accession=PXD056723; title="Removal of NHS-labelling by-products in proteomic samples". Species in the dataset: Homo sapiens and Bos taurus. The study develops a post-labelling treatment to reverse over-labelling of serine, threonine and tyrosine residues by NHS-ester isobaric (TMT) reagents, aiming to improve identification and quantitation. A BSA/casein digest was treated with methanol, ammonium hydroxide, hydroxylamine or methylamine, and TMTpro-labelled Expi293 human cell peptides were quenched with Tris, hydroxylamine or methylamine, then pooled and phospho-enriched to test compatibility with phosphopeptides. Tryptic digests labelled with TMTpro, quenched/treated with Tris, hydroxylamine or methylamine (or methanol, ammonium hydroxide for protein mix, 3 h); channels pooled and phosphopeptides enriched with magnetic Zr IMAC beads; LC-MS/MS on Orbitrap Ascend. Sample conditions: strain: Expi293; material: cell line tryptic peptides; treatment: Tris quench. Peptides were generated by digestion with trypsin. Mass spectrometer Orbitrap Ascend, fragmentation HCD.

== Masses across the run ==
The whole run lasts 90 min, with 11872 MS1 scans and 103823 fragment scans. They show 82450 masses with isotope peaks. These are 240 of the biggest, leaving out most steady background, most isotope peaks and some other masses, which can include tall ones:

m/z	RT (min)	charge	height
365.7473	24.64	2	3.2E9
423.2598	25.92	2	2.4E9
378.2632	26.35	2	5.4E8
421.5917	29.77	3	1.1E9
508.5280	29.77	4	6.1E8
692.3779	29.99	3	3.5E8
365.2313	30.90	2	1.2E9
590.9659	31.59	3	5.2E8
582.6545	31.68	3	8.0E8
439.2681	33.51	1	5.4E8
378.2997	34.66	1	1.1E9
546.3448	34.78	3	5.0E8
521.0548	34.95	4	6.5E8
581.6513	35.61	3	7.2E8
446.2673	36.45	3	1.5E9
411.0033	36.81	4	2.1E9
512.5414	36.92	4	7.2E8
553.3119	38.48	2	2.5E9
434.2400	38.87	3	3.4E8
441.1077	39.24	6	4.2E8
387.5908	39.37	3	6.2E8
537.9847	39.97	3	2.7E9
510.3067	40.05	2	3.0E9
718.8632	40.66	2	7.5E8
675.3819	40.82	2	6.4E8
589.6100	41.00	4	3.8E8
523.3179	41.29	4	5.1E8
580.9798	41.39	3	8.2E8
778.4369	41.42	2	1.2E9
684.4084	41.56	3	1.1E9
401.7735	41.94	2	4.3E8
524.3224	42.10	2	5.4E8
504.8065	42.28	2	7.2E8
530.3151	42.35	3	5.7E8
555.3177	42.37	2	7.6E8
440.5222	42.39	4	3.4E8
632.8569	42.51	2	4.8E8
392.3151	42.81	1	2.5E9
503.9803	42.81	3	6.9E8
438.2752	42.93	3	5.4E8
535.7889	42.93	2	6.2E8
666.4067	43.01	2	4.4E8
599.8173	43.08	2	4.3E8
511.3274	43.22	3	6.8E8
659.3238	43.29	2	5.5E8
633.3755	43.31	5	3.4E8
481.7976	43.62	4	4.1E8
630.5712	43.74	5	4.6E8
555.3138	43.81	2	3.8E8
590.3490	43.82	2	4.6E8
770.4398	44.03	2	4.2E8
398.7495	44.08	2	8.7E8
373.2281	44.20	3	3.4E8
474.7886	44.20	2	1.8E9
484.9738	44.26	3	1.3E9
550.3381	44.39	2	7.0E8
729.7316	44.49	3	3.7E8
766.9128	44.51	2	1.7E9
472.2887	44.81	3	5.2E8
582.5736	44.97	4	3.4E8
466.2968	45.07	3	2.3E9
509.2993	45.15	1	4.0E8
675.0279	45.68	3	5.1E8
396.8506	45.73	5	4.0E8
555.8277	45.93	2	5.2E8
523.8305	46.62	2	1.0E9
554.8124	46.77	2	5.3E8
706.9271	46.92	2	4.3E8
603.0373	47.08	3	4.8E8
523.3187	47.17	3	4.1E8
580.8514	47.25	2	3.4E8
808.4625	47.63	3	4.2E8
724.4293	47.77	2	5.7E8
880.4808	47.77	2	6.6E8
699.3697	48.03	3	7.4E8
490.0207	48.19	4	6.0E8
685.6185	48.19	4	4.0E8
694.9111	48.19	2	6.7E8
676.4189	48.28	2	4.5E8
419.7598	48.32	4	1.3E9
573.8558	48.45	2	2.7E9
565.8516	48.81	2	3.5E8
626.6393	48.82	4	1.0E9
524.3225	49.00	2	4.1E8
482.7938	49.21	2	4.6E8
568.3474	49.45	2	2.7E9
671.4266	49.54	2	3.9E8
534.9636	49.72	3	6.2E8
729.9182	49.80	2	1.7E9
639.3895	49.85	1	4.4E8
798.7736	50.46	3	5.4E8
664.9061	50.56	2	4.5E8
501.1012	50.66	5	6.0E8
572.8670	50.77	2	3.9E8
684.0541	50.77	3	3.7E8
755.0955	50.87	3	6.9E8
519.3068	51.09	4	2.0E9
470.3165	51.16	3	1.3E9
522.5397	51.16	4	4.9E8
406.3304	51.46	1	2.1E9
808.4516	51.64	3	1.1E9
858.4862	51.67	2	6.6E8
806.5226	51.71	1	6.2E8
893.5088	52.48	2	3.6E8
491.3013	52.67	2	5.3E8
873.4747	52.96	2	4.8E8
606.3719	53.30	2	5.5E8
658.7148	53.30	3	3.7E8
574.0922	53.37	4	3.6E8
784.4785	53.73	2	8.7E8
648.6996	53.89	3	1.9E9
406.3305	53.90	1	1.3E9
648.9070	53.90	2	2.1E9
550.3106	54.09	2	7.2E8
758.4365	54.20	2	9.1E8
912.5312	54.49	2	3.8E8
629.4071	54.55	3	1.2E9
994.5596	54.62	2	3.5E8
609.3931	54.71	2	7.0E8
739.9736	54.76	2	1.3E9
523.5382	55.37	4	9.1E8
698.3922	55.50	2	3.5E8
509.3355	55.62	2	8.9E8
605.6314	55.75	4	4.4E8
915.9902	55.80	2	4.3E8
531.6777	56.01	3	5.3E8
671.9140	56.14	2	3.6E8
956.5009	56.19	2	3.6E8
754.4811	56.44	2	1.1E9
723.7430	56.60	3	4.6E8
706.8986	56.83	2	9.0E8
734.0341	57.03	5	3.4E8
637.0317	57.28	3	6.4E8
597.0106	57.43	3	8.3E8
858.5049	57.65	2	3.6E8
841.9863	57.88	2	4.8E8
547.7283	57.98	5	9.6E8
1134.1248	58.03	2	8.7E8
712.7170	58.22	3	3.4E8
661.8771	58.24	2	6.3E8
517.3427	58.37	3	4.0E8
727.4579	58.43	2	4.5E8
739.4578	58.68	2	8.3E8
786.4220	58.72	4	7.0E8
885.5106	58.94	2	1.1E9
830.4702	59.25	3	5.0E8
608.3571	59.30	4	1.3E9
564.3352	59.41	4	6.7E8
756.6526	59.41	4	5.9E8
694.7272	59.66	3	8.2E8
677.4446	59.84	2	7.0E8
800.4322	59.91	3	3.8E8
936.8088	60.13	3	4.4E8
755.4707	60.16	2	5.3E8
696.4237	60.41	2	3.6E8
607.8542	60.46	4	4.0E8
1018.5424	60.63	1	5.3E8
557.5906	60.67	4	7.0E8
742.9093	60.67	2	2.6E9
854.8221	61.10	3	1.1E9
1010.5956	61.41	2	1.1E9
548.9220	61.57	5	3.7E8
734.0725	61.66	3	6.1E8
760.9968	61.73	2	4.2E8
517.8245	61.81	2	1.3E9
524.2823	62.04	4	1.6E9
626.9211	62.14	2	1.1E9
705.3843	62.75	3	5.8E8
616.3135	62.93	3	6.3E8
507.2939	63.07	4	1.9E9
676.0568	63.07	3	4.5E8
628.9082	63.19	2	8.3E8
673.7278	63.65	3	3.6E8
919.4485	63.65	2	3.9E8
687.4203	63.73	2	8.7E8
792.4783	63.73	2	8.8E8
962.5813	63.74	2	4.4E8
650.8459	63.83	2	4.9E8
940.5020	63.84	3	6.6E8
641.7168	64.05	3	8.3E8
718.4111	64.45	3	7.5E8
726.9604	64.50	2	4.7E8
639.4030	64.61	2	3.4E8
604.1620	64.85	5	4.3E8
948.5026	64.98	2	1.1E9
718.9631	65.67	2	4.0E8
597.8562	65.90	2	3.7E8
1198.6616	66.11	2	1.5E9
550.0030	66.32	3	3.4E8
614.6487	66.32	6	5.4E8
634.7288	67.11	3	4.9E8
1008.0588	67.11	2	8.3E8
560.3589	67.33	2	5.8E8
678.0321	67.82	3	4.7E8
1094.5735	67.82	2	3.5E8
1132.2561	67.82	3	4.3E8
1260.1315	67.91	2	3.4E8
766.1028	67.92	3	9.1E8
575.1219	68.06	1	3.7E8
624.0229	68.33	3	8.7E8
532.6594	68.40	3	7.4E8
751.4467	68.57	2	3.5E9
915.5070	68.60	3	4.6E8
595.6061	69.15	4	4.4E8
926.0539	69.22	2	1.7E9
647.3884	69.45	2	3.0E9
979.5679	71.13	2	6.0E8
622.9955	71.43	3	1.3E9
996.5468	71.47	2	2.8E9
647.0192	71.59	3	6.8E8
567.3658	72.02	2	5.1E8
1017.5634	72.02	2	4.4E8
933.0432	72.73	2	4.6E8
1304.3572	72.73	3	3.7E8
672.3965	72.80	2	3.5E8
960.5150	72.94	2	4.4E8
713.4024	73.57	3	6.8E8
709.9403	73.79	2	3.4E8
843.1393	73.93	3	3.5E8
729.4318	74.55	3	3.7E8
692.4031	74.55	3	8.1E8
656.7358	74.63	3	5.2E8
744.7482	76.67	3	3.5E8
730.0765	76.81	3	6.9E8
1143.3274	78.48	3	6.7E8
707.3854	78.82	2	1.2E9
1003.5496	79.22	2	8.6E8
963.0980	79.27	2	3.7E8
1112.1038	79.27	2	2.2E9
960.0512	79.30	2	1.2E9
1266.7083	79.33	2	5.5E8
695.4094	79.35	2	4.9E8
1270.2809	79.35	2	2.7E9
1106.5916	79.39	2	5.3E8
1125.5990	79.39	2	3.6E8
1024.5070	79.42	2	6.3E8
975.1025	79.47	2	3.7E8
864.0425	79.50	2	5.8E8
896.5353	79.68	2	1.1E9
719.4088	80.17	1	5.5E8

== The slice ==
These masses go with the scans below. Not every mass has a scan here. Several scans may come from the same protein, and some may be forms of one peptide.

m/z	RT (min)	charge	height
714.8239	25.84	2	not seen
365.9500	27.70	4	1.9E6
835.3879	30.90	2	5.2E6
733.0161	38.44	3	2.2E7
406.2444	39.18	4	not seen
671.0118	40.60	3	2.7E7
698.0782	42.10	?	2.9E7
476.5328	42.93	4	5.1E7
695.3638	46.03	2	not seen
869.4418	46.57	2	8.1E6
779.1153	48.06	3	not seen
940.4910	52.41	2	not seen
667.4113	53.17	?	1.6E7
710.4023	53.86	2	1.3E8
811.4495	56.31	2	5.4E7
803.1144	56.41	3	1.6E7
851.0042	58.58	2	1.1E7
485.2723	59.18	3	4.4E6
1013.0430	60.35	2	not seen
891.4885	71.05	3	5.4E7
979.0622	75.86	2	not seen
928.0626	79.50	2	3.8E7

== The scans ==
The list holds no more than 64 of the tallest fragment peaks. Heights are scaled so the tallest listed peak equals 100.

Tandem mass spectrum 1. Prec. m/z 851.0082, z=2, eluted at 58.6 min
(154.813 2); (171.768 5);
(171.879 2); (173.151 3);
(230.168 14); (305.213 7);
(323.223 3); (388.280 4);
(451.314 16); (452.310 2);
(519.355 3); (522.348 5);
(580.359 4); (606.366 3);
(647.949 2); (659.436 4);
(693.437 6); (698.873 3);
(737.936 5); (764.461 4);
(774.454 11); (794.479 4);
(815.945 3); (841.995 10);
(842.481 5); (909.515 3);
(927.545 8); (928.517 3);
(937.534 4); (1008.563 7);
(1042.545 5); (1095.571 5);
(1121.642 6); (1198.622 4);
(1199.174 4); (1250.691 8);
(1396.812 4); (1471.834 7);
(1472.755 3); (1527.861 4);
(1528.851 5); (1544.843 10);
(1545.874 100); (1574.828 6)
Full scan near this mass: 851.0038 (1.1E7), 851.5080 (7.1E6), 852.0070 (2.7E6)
Assigned peaks: y1 451.314; y2 580.359; y3 693.437; y5 927.545; y7 2+ 737.936; y8 2+ 794.479; b3 659.436; b4 774.454; b5 937.534; b6 1008.563; b7 1121.642; b8 1250.691; y5-H2O 909.515; p-H2O 2+ 841.995; p-NH3 2+ 842.481; tag ion 305.213
Putative peptide: (+42.01)-ALK(+304.21)DYALEK(+304.21), probability 90%
Protein: DNA replication licensing factor MCM7 (MCM7, P33993)

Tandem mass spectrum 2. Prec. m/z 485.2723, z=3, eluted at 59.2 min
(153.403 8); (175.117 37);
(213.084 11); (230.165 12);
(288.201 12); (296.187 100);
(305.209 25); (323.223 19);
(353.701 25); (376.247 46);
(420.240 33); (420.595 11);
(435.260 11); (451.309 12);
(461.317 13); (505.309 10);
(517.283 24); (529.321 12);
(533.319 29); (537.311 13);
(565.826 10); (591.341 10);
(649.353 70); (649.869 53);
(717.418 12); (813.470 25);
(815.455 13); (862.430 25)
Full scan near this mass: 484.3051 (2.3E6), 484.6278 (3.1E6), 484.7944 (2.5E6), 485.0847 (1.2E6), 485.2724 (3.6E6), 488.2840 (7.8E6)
Assigned peaks: y1 175.117; y2 288.201; y4 2+ 296.187; y5 2+ 353.701; y8 2+ 517.283; b1 420.240; b2 533.319; b5 862.430; tag ion 305.209
Putative peptide: (+304.21)-DLVDDFRIR at M+1, probability 99%
Protein: RAD50-interacting protein 1 (RINT1, Q6NUQ1)

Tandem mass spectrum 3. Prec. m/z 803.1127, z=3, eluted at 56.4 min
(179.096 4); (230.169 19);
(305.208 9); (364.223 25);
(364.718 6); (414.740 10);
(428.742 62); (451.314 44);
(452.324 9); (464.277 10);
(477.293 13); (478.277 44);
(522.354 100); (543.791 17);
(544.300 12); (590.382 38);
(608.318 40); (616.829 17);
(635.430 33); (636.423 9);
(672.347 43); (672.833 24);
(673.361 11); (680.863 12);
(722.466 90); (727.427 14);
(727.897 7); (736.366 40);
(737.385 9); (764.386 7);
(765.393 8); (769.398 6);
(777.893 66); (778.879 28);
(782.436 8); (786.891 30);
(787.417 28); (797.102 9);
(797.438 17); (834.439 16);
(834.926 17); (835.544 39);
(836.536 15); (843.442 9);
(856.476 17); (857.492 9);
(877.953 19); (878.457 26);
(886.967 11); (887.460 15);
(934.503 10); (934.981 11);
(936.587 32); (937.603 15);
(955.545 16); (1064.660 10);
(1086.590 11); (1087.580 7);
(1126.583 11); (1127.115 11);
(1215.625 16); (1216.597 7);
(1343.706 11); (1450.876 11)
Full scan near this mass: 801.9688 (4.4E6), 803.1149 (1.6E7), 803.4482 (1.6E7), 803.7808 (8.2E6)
Assigned peaks: y1 451.314; y2 522.354; y3 635.430; y4 722.466; y5 835.544; y6 936.587; y7 1064.660; b2 477.293; b3 590.382; b4 727.427; b4 2+ 364.223; b5 856.476; b5 2+ 428.742; b6 955.545; b6 2+ 478.277; b7 1086.590; b7 2+ 543.791; b8 1215.625; b8 2+ 608.318; b9 1343.706; b9 2+ 672.347; b10 2+ 736.366; b11 2+ 786.891; b12 2+ 843.442; b13 2+ 886.967; b11-H2O 2+ 777.893; b12-H2O 2+ 834.439; b12-NH3 2+ 834.926; b13-H2O 2+ 877.953; b13-NH3 2+ 878.457; b14-H2O 2+ 934.503; b14-NH3 2+ 934.981; p-H2O 3+ 797.102; p-NH3 3+ 797.438
Putative peptide: (+304.21)-TAIHEVMEQQTISIAK(+304.21), probability 99%
Protein: DNA replication licensing factor MCM7 (MCM7, P33993)

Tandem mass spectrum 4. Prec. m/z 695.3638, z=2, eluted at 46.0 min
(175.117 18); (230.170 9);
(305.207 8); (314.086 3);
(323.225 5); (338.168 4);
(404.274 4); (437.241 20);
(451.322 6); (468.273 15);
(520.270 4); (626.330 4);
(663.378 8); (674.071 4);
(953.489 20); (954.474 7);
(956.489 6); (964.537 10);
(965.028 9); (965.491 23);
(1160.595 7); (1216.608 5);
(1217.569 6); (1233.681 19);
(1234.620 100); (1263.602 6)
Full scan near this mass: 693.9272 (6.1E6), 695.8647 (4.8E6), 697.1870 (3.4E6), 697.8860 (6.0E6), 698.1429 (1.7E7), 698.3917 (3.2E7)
Assigned peaks: -
Putative peptide: unassigned

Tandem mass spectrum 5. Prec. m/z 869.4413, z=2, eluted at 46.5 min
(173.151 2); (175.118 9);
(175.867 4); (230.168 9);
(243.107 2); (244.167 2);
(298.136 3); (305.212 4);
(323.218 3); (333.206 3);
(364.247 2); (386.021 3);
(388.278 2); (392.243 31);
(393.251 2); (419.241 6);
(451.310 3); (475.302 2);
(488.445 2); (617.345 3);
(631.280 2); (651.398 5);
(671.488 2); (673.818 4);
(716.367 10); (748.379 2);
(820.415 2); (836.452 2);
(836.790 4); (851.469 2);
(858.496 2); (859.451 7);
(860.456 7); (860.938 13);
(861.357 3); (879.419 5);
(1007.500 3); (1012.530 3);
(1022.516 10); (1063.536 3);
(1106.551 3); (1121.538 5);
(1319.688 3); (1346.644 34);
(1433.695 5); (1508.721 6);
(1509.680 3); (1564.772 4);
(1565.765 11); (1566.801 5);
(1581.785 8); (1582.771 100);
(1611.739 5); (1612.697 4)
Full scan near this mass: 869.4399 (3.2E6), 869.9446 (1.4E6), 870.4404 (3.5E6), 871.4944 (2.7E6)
Assigned peaks: y1 175.118; y3 419.241; y6 716.367; y7 879.419; y8 1007.500; y9 1121.538; y11 1346.644; y11 2+ 673.818; b1 392.243; b3 617.345; b5 859.451; b6 1022.516; a1 364.247; p-H2O 2+ 860.456; p-NH3 2+ 860.938; int. PAE 298.136; int. PQNQY 631.280; tag ion 305.212
Putative peptide: (+304.21)-SPQNQYPAELMR, probability 99%
Protein: DNA replication licensing factor MCM7 (MCM7, P33993)

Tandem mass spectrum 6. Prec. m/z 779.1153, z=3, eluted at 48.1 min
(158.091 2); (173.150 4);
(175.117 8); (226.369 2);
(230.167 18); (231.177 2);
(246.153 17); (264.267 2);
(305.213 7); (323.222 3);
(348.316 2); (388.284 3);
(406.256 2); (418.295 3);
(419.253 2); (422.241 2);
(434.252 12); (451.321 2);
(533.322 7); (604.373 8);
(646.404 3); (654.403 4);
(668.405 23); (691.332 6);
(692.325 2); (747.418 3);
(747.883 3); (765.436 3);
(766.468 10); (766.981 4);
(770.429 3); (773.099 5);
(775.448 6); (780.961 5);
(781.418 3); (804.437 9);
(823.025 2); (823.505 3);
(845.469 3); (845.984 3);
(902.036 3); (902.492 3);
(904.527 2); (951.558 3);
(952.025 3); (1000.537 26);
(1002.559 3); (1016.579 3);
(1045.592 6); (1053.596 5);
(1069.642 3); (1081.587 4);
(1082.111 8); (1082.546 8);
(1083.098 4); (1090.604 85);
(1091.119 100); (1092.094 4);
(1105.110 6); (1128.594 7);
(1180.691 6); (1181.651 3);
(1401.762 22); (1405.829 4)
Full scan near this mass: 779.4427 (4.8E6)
Assigned peaks: y1 175.117; y2 246.153; y6 691.332; y7 804.437; y9 1000.537; y10 1128.594; y11 2+ 780.961; y12 2+ 845.469; y13 2+ 902.036; y14 2+ 951.558; b1 434.252; b2 533.322; b3 646.404; b4 775.448; b5 2+ 604.373; b6 2+ 668.405; b8 2+ 766.468; b9 2+ 823.025; b13 2+ 1045.592; y1-NH3 158.091; a1 406.256; p-H2O 3+ 773.099; tag ion 305.213
Putative peptide: (+304.21)-EVLEK(+304.21)QPVLSQTEAR, probability 99%
Protein: Proteasome subunit beta type-4 (PSMB4, P28070)

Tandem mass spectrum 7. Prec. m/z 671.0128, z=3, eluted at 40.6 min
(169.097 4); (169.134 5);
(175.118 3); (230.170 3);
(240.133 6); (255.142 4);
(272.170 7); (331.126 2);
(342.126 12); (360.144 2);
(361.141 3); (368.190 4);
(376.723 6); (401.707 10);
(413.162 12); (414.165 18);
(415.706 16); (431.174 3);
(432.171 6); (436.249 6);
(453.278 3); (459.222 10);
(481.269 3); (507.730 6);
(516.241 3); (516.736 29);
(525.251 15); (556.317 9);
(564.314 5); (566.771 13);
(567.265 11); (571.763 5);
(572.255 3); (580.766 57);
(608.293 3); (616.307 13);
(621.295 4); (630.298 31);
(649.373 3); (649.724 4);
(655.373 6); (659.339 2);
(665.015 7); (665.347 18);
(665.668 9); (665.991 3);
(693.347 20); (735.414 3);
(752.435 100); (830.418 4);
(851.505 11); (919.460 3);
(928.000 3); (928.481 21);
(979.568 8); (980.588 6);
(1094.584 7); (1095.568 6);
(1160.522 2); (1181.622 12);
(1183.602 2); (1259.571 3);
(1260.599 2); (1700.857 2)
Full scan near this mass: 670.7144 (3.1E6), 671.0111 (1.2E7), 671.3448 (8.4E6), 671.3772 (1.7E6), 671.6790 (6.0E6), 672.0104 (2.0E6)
Assigned peaks: y1 175.118; y2 272.170; y5 556.317; y6 655.373; y7 752.435; y7 2+ 376.723; y8 851.505; y9 979.568; y10 1094.584; y11 1181.622; b1 436.249; b2 564.314; b3 693.347; b4 830.418; b4 2+ 415.706; b5 2+ 459.222; b6 2+ 516.736; b7 1160.522; b7 2+ 580.766; b8 1259.571; b8 2+ 630.298; y2-NH3 255.142; y7-NH3 735.414; b6-H2O 2+ 507.730; b7-H2O 2+ 571.763; b7-NH3 2+ 572.255; b8-H2O 2+ 621.295; p-H2O 3+ 665.015; p-NH3 3+ 665.347; int. PVGN 368.190
Putative peptide: (+304.21)-MQEHSDQVPVGNIPR, probability 99%
Protein: DNA replication licensing factor MCM7 (MCM7, P33993)

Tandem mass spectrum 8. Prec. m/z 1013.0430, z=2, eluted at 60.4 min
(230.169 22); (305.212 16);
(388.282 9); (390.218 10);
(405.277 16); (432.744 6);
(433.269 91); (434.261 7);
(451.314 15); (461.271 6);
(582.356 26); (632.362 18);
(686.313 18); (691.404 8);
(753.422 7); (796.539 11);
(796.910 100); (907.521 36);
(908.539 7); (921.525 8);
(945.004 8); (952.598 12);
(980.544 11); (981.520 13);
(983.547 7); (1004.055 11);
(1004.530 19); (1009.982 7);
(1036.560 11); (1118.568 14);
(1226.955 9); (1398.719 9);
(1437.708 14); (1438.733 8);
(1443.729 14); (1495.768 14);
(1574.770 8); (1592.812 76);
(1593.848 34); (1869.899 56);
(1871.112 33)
Assigned peaks: y1 451.314; y2 582.356; y5 907.521; y6 1036.560; y9 1398.719; y10 1495.768; y11 1592.812; y11 2+ 796.910; b1 433.269; b7 1118.568; b10 1443.729; b11 1574.770; a1 405.277; p-NH3 2+ 1004.530; int. PPSQFE 686.313; tag ion 305.212
Putative peptide: (+304.21)-QPPSQFEPLDMK(+304.21), probability 99%
Protein: DNA replication licensing factor MCM7 (MCM7, P33993)

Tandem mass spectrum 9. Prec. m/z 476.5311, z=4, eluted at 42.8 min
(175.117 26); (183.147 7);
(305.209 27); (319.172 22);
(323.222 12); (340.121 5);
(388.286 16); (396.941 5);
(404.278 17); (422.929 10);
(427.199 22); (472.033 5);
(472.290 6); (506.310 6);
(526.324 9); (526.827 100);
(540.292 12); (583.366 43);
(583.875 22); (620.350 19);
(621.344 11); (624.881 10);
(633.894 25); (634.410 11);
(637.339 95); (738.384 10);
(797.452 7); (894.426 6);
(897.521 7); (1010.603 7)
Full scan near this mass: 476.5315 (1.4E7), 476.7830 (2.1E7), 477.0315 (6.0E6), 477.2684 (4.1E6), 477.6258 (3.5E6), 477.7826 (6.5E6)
Assigned peaks: y1 175.117; y3 427.199; y4 540.292; y5 637.339; y5 2+ 319.172; y6 738.384; b1 404.278; b3 620.350; b4 2+ 526.827; b5 2+ 583.366; b6 2+ 633.894; b6-H2O 2+ 624.881; p-H2O 4+ 472.033; tag ion 305.209
Putative peptide: (+304.21)-VTDK(+304.21)LTPIHDR, probability 99%
Protein: Proteasome subunit beta type-6 (PSMB6, P28072)

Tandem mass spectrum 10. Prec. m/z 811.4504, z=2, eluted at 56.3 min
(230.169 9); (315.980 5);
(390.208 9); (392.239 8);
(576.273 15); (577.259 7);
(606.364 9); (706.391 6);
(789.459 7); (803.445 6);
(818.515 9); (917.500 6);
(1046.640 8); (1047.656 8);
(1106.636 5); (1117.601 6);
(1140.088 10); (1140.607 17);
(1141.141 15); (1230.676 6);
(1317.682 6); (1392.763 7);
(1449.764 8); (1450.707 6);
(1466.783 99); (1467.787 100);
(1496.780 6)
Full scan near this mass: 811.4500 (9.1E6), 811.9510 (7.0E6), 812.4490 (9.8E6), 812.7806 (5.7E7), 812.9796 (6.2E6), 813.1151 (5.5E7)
Assigned peaks: y3 390.208; y5 576.273; y10 1117.601; y11 1230.676; b1 392.239; b5 818.515; b7 1046.640
Putative peptide: (+304.21)-SITVLVEGENTR, probability 90%
Protein: DNA replication licensing factor MCM7 (MCM7, P33993)

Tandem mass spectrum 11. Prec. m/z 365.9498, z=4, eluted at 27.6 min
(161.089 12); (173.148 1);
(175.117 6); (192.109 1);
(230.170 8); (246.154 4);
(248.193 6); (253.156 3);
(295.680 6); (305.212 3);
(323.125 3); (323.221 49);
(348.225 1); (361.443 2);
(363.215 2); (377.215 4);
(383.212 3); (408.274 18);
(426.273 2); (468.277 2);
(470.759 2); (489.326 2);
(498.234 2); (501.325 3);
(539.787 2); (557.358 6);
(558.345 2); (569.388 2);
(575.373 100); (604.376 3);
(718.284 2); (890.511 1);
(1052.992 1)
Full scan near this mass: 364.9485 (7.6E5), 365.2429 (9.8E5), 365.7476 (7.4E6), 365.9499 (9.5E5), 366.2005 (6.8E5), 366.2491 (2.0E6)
Assigned peaks: y1 175.117; y2 246.154; y3 383.212; y3 2+ 192.109; y4 498.234; b2 2+ 295.680; b3 2+ 377.215; b6 2+ 539.787; p-H2O 4+ 361.443; tag ion 305.212
Putative peptide: (+304.21)-ERYPLDHAR, probability 85%; or (+304.21)-ERYPIDHAR, probability 5%
Protein: Ribosome quality control complex subunit NEMF (NEMF, O60524)

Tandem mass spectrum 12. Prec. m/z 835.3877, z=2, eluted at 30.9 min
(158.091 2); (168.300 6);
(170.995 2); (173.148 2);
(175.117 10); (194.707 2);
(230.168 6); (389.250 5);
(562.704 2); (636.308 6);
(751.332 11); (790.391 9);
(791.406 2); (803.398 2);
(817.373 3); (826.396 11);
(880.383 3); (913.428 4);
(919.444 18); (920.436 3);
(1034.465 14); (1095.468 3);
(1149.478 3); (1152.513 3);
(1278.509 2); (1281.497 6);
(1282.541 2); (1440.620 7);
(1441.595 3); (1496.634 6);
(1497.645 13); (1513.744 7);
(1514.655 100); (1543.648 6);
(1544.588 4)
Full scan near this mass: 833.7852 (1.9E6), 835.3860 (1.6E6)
Assigned peaks: y1 175.117; y3 389.250; y8 790.391; y9 919.444; y10 1034.465; y11 1149.478; y12 1278.509; b3 636.308; b4 751.332; b5 880.383; b8 1095.468; b9 1152.513; y1-NH3 158.091; p-H2O 2+ 826.396
Putative peptide: (+304.21)-SEDDESGAGELTR, probability 99%
Protein: DNA replication licensing factor MCM7 (MCM7, P33993)

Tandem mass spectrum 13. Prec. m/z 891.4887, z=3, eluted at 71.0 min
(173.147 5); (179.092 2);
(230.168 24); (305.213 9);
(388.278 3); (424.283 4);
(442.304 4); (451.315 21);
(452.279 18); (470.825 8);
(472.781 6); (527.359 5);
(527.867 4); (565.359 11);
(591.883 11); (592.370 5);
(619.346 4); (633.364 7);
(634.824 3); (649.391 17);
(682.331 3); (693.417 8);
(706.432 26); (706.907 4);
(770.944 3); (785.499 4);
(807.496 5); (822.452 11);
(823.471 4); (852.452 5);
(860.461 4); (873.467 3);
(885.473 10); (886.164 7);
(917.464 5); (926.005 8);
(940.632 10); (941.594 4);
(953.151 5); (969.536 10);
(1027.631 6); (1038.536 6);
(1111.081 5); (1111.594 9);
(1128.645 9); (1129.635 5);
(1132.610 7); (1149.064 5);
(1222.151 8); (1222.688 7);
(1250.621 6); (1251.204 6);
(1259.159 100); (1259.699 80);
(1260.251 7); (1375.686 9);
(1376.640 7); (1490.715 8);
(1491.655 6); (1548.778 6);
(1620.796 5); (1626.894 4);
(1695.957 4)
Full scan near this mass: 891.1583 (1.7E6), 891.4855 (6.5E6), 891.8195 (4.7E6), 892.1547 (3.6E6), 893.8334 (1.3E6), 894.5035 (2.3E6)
Assigned peaks: y1 451.315; y2 2+ 442.304; y3 940.632; y3 2+ 470.825; y4 2+ 527.359; y5 2+ 591.883; y6 2+ 649.391; y7 2+ 706.907; y8 2+ 770.944; y9 2+ 852.452; y10 2+ 926.005; y13 2+ 1111.081; b1 452.279; b2 565.359; b3 693.417; b4 822.452; b5 969.536; b6 1132.610; b8 1375.686; b9 1490.715; b13 2+ 1111.594; a1 424.283; p-H2O 3+ 885.473; tag ion 305.213
Putative peptide: (+304.21)-FLQEFYQDDELGK(+304.21)K(+304.21), probability 99%
Protein: DNA replication licensing factor MCM7 (MCM7, P33993)

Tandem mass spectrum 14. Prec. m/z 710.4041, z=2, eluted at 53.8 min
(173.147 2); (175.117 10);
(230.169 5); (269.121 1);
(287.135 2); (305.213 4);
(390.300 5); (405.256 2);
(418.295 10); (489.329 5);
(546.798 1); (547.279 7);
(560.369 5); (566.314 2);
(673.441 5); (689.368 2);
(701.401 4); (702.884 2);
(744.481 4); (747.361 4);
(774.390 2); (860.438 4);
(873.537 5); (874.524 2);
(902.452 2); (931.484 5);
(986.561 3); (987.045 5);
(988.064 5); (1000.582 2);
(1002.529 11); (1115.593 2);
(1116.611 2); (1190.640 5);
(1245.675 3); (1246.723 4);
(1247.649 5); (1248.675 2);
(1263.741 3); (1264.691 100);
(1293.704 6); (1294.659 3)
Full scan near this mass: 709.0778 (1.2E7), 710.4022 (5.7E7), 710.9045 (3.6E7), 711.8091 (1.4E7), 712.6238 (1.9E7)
Assigned peaks: y1 175.117; y5 547.279; y7 747.361; y8 860.438; y9 931.484; y10 1002.529; b1 418.295; b2 489.329; b3 560.369; b4 673.441; b5 744.481; b6 873.537; b10 1245.675; y2-NH3 287.135; a1 390.300; p-H2O 2+ 701.401; tag ion 305.213
Putative peptide: (+304.21)-LAAIAESGVER, probability 99%
Protein: Proteasome subunit beta type-6 (PSMB6, P28072)

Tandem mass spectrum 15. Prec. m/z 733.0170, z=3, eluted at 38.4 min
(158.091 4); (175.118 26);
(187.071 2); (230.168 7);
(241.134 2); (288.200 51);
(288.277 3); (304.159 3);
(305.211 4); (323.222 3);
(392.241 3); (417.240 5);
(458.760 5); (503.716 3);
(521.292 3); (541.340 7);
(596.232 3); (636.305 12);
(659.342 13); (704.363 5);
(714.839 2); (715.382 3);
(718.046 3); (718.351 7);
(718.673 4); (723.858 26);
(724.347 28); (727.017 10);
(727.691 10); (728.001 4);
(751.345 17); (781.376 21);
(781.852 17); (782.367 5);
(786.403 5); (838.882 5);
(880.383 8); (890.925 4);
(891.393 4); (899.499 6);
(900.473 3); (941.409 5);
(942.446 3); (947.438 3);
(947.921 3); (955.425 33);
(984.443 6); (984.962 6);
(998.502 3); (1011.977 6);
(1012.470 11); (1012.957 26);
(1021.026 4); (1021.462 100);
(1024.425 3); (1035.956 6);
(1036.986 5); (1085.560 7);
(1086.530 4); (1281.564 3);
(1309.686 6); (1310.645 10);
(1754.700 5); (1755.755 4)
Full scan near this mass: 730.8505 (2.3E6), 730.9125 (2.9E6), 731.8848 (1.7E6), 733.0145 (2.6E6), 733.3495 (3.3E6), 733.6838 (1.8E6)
Against scan 12, this peptide measures about 527.27 Da heavier. Recurring here: scan 12's b3, b4, b5 and y1.
Assigned peaks: y1 175.118; y2 288.200; y3 417.240; y7 2+ 458.760; y12 2+ 659.342; y13 2+ 723.858; y14 2+ 781.376; y15 2+ 838.882; b1 392.241; b2 521.292; b3 636.305; b4 751.345; b5 880.383; b7 1024.425; b10 1281.564; b14 2+ 890.925; b15 2+ 955.425; b16 2+ 1011.977; y1-NH3 158.091; y6-NH3 786.403; y7-NH3 899.499; y9-NH3 1085.560; y13-H2O 2+ 714.839; p-H2O 3+ 727.017; int. GE 187.071; tag ion 305.211; b16 2+ iso1 1012.470
Putative peptide: (+304.21)-SEDDESGAGELTREELR, probability 99%
Protein: DNA replication licensing factor MCM7 (MCM7, P33993)

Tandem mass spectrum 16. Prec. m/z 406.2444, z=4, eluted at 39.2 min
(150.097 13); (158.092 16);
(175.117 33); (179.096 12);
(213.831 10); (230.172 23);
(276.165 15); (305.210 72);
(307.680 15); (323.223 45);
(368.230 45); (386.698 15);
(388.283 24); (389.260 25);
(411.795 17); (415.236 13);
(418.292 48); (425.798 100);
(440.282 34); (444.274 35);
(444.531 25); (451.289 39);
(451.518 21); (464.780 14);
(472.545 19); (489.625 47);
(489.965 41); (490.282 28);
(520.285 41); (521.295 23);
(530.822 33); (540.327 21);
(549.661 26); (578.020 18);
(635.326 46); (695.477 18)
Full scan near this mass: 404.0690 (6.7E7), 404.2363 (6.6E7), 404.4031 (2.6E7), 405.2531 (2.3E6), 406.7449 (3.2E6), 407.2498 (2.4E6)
Assigned peaks: y1 175.117; y2 276.165; y4 520.285; y5 635.326; y6 2+ 386.698; b1 418.292; b2 2+ 425.798; b4 3+ 368.230; y1-NH3 158.092; tag ion 305.210
Putative peptide: (+304.21)-LK(+304.21)HDMLTR, probability 99%
Protein: RAD50-interacting protein 1 (RINT1, Q6NUQ1)

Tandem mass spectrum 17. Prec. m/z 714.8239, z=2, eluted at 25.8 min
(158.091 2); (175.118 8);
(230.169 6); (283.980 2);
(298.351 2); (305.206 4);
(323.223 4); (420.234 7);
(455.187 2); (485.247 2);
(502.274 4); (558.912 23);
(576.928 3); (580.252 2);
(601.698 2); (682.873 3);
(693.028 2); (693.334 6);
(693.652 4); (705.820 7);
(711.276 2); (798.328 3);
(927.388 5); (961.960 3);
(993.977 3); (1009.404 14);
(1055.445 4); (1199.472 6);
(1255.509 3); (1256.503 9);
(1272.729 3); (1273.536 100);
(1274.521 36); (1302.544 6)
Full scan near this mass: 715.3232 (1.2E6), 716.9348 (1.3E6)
Assigned peaks: y1 175.118; y4 502.274; y8 1009.404; b1 420.234; b5 927.388; b6 1055.445; y1-NH3 158.091; y4-NH3 485.247; p-H2O 2+ 705.820
Putative peptide: (+304.21)-DC(+57.02)MSEQQAR, probability 99%
Protein: Cytochrome c oxidase assembly factor 4 homolog, mitochondrial (COA4, Q9NYJ1)

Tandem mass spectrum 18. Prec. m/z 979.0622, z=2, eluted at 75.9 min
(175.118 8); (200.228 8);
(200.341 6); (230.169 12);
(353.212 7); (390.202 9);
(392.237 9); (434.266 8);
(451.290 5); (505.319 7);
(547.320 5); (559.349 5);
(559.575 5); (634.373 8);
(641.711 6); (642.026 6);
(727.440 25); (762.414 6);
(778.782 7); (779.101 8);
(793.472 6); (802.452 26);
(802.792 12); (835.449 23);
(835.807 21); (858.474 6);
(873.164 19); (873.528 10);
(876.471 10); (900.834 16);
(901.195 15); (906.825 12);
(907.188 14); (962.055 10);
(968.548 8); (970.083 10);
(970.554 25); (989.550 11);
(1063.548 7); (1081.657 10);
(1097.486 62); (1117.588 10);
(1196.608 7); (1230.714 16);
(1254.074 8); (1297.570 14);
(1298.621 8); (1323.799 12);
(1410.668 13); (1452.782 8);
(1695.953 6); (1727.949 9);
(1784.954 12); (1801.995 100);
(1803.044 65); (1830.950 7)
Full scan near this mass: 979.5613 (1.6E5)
Assigned peaks: y1 175.118; y5 559.349; y7 727.440; y10 1081.657; y12 1323.799; b1 392.237; b2 505.319; b3 634.373; b4 762.414; b5 876.471; b6 989.550; b8 1230.714; b5-H2O 858.474; b11-NH3 1452.782; p-H2O 2+ 970.083; p-NH3 2+ 970.554
Putative peptide: (+304.21)-SLEQNIQLPAALLSR, probability 90%
Protein: DNA replication licensing factor MCM7 (MCM7, P33993)

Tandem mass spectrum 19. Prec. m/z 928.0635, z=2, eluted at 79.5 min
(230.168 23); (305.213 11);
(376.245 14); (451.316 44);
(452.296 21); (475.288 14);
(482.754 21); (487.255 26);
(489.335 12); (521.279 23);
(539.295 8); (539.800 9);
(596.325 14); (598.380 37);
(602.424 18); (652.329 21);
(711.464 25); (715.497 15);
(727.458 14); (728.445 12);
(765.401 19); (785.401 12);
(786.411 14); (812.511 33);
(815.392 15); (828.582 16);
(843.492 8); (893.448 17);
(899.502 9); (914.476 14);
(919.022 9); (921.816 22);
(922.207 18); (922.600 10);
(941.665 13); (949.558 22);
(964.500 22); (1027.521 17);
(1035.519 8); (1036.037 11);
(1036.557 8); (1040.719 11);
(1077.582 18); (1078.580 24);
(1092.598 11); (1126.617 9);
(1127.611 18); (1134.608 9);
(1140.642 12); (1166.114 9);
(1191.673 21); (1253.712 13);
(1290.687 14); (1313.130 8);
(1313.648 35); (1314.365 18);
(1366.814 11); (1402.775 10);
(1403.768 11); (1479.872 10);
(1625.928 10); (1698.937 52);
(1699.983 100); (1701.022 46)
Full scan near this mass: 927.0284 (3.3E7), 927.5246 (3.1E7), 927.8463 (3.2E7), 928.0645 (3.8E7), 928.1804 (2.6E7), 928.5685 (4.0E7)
Assigned peaks: y4 487.255; y8 815.392; y9 914.476; y11 1140.642; y12 1253.712; y13 1366.814; y14 1479.872; b1 376.245; b2 489.335; b3 602.424; b4 715.497; b5 828.582; b6 941.665; b7 1040.719; tag ion 305.213
Putative peptide: (+304.21)-ALLLLLVGGVDQSPR, probability 99%
Protein: DNA replication licensing factor MCM7 (MCM7, P33993)

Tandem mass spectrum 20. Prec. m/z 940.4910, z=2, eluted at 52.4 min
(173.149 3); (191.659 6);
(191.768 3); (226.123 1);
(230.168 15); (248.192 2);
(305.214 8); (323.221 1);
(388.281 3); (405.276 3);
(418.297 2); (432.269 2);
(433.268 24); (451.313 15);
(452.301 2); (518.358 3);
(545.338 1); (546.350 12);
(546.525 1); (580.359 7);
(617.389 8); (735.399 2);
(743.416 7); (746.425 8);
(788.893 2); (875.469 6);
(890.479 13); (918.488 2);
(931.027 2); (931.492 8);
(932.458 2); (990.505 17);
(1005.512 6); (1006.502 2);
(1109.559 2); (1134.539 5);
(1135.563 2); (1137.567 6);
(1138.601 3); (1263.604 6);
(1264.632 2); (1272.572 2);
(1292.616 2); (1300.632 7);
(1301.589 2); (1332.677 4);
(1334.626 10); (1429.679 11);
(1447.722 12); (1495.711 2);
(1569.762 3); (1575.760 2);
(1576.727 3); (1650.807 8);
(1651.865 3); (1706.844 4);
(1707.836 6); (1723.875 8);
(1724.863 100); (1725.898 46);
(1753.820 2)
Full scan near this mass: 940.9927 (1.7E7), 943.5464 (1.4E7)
Assigned peaks: y1 451.313; y2 580.359; y3 743.416; y4 890.479; y5 1005.512; y6 1134.539; y7 1263.604; y8 1334.626; y9 1447.722; b1 433.268; b2 546.350; b3 617.389; b4 746.425; b5 875.469; b6 990.505; b7 1137.567; b8 1300.632; b9 1429.679; a1 405.276; a2 518.358; p-H2O 2+ 931.492; tag ion 305.214
Putative peptide: (+304.21)-QIAEEDFYEK(+304.21), probability 99%
Protein: DNA replication licensing factor MCM7 (MCM7, P33993)

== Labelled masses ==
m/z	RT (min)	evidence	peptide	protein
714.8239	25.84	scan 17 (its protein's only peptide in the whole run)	(+304.21)-DC(+57.02)MSEQQAR	COA4 (rests on one peptide)
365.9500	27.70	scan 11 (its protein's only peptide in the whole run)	(+304.21)-ERYPLDHAR	NEMF (rests on one peptide)
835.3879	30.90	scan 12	(+304.21)-SEDDESGAGELTR	MCM7
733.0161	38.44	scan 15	(+304.21)-SEDDESGAGELTREELR	MCM7
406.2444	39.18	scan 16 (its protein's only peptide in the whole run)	(+304.21)-LK(+304.21)HDMLTR	RINT1 (rests on one peptide)
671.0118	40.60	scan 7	(+304.21)-MQEHSDQVPVGNIPR	MCM7
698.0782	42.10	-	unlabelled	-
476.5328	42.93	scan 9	(+304.21)-VTDK(+304.21)LTPIHDR	PSMB6
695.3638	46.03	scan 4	unlabelled	-
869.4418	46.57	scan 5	(+304.21)-SPQNQYPAELMR	MCM7
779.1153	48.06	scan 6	(+304.21)-EVLEK(+304.21)QPVLSQTEAR	PSMB4
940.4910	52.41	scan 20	(+304.21)-QIAEEDFYEK(+304.21)	MCM7
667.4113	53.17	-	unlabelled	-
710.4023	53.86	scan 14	(+304.21)-LAAIAESGVER	PSMB6
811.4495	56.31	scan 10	(+304.21)-SITVLVEGENTR	MCM7
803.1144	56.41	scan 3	(+304.21)-TAIHEVMEQQTISIAK(+304.21)	MCM7
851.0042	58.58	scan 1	(+42.01)-ALK(+304.21)DYALEK(+304.21)	MCM7
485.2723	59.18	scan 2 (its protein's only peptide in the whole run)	(+304.21)-DLVDDFRIR at M+1	RINT1 (rests on one peptide)
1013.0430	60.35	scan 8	(+304.21)-QPPSQFEPLDMK(+304.21)	MCM7
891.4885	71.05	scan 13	(+304.21)-FLQEFYQDDELGK(+304.21)K(+304.21)	MCM7
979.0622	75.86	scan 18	(+304.21)-SLEQNIQLPAALLSR	MCM7
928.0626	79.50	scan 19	(+304.21)-ALLLLLVGGVDQSPR	MCM7

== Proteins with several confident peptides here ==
- Scans 1, 3, 5, 7, 8, 10, 12, 13, 15, 18, 19 and 20: 12 peptides of DNA replication licensing factor MCM7 (MCM7, P33993). These scans cover residues 2-10, 16-29, 121-132, 237-263, 309-335, 353-367, 456-471, 500-514 and 546-557 of its 719 residues.
- Scans 2 and 16: 2 peptides of RAD50-interacting protein 1 (RINT1, Q6NUQ1). These scans cover residues 511-519 and 602-609 of its 792 residues.
- Scans 9 and 14: 2 peptides of Proteasome subunit beta type-6 (PSMB6, P28072). These scans cover residues 64-74 and 210-220 of its 239 residues.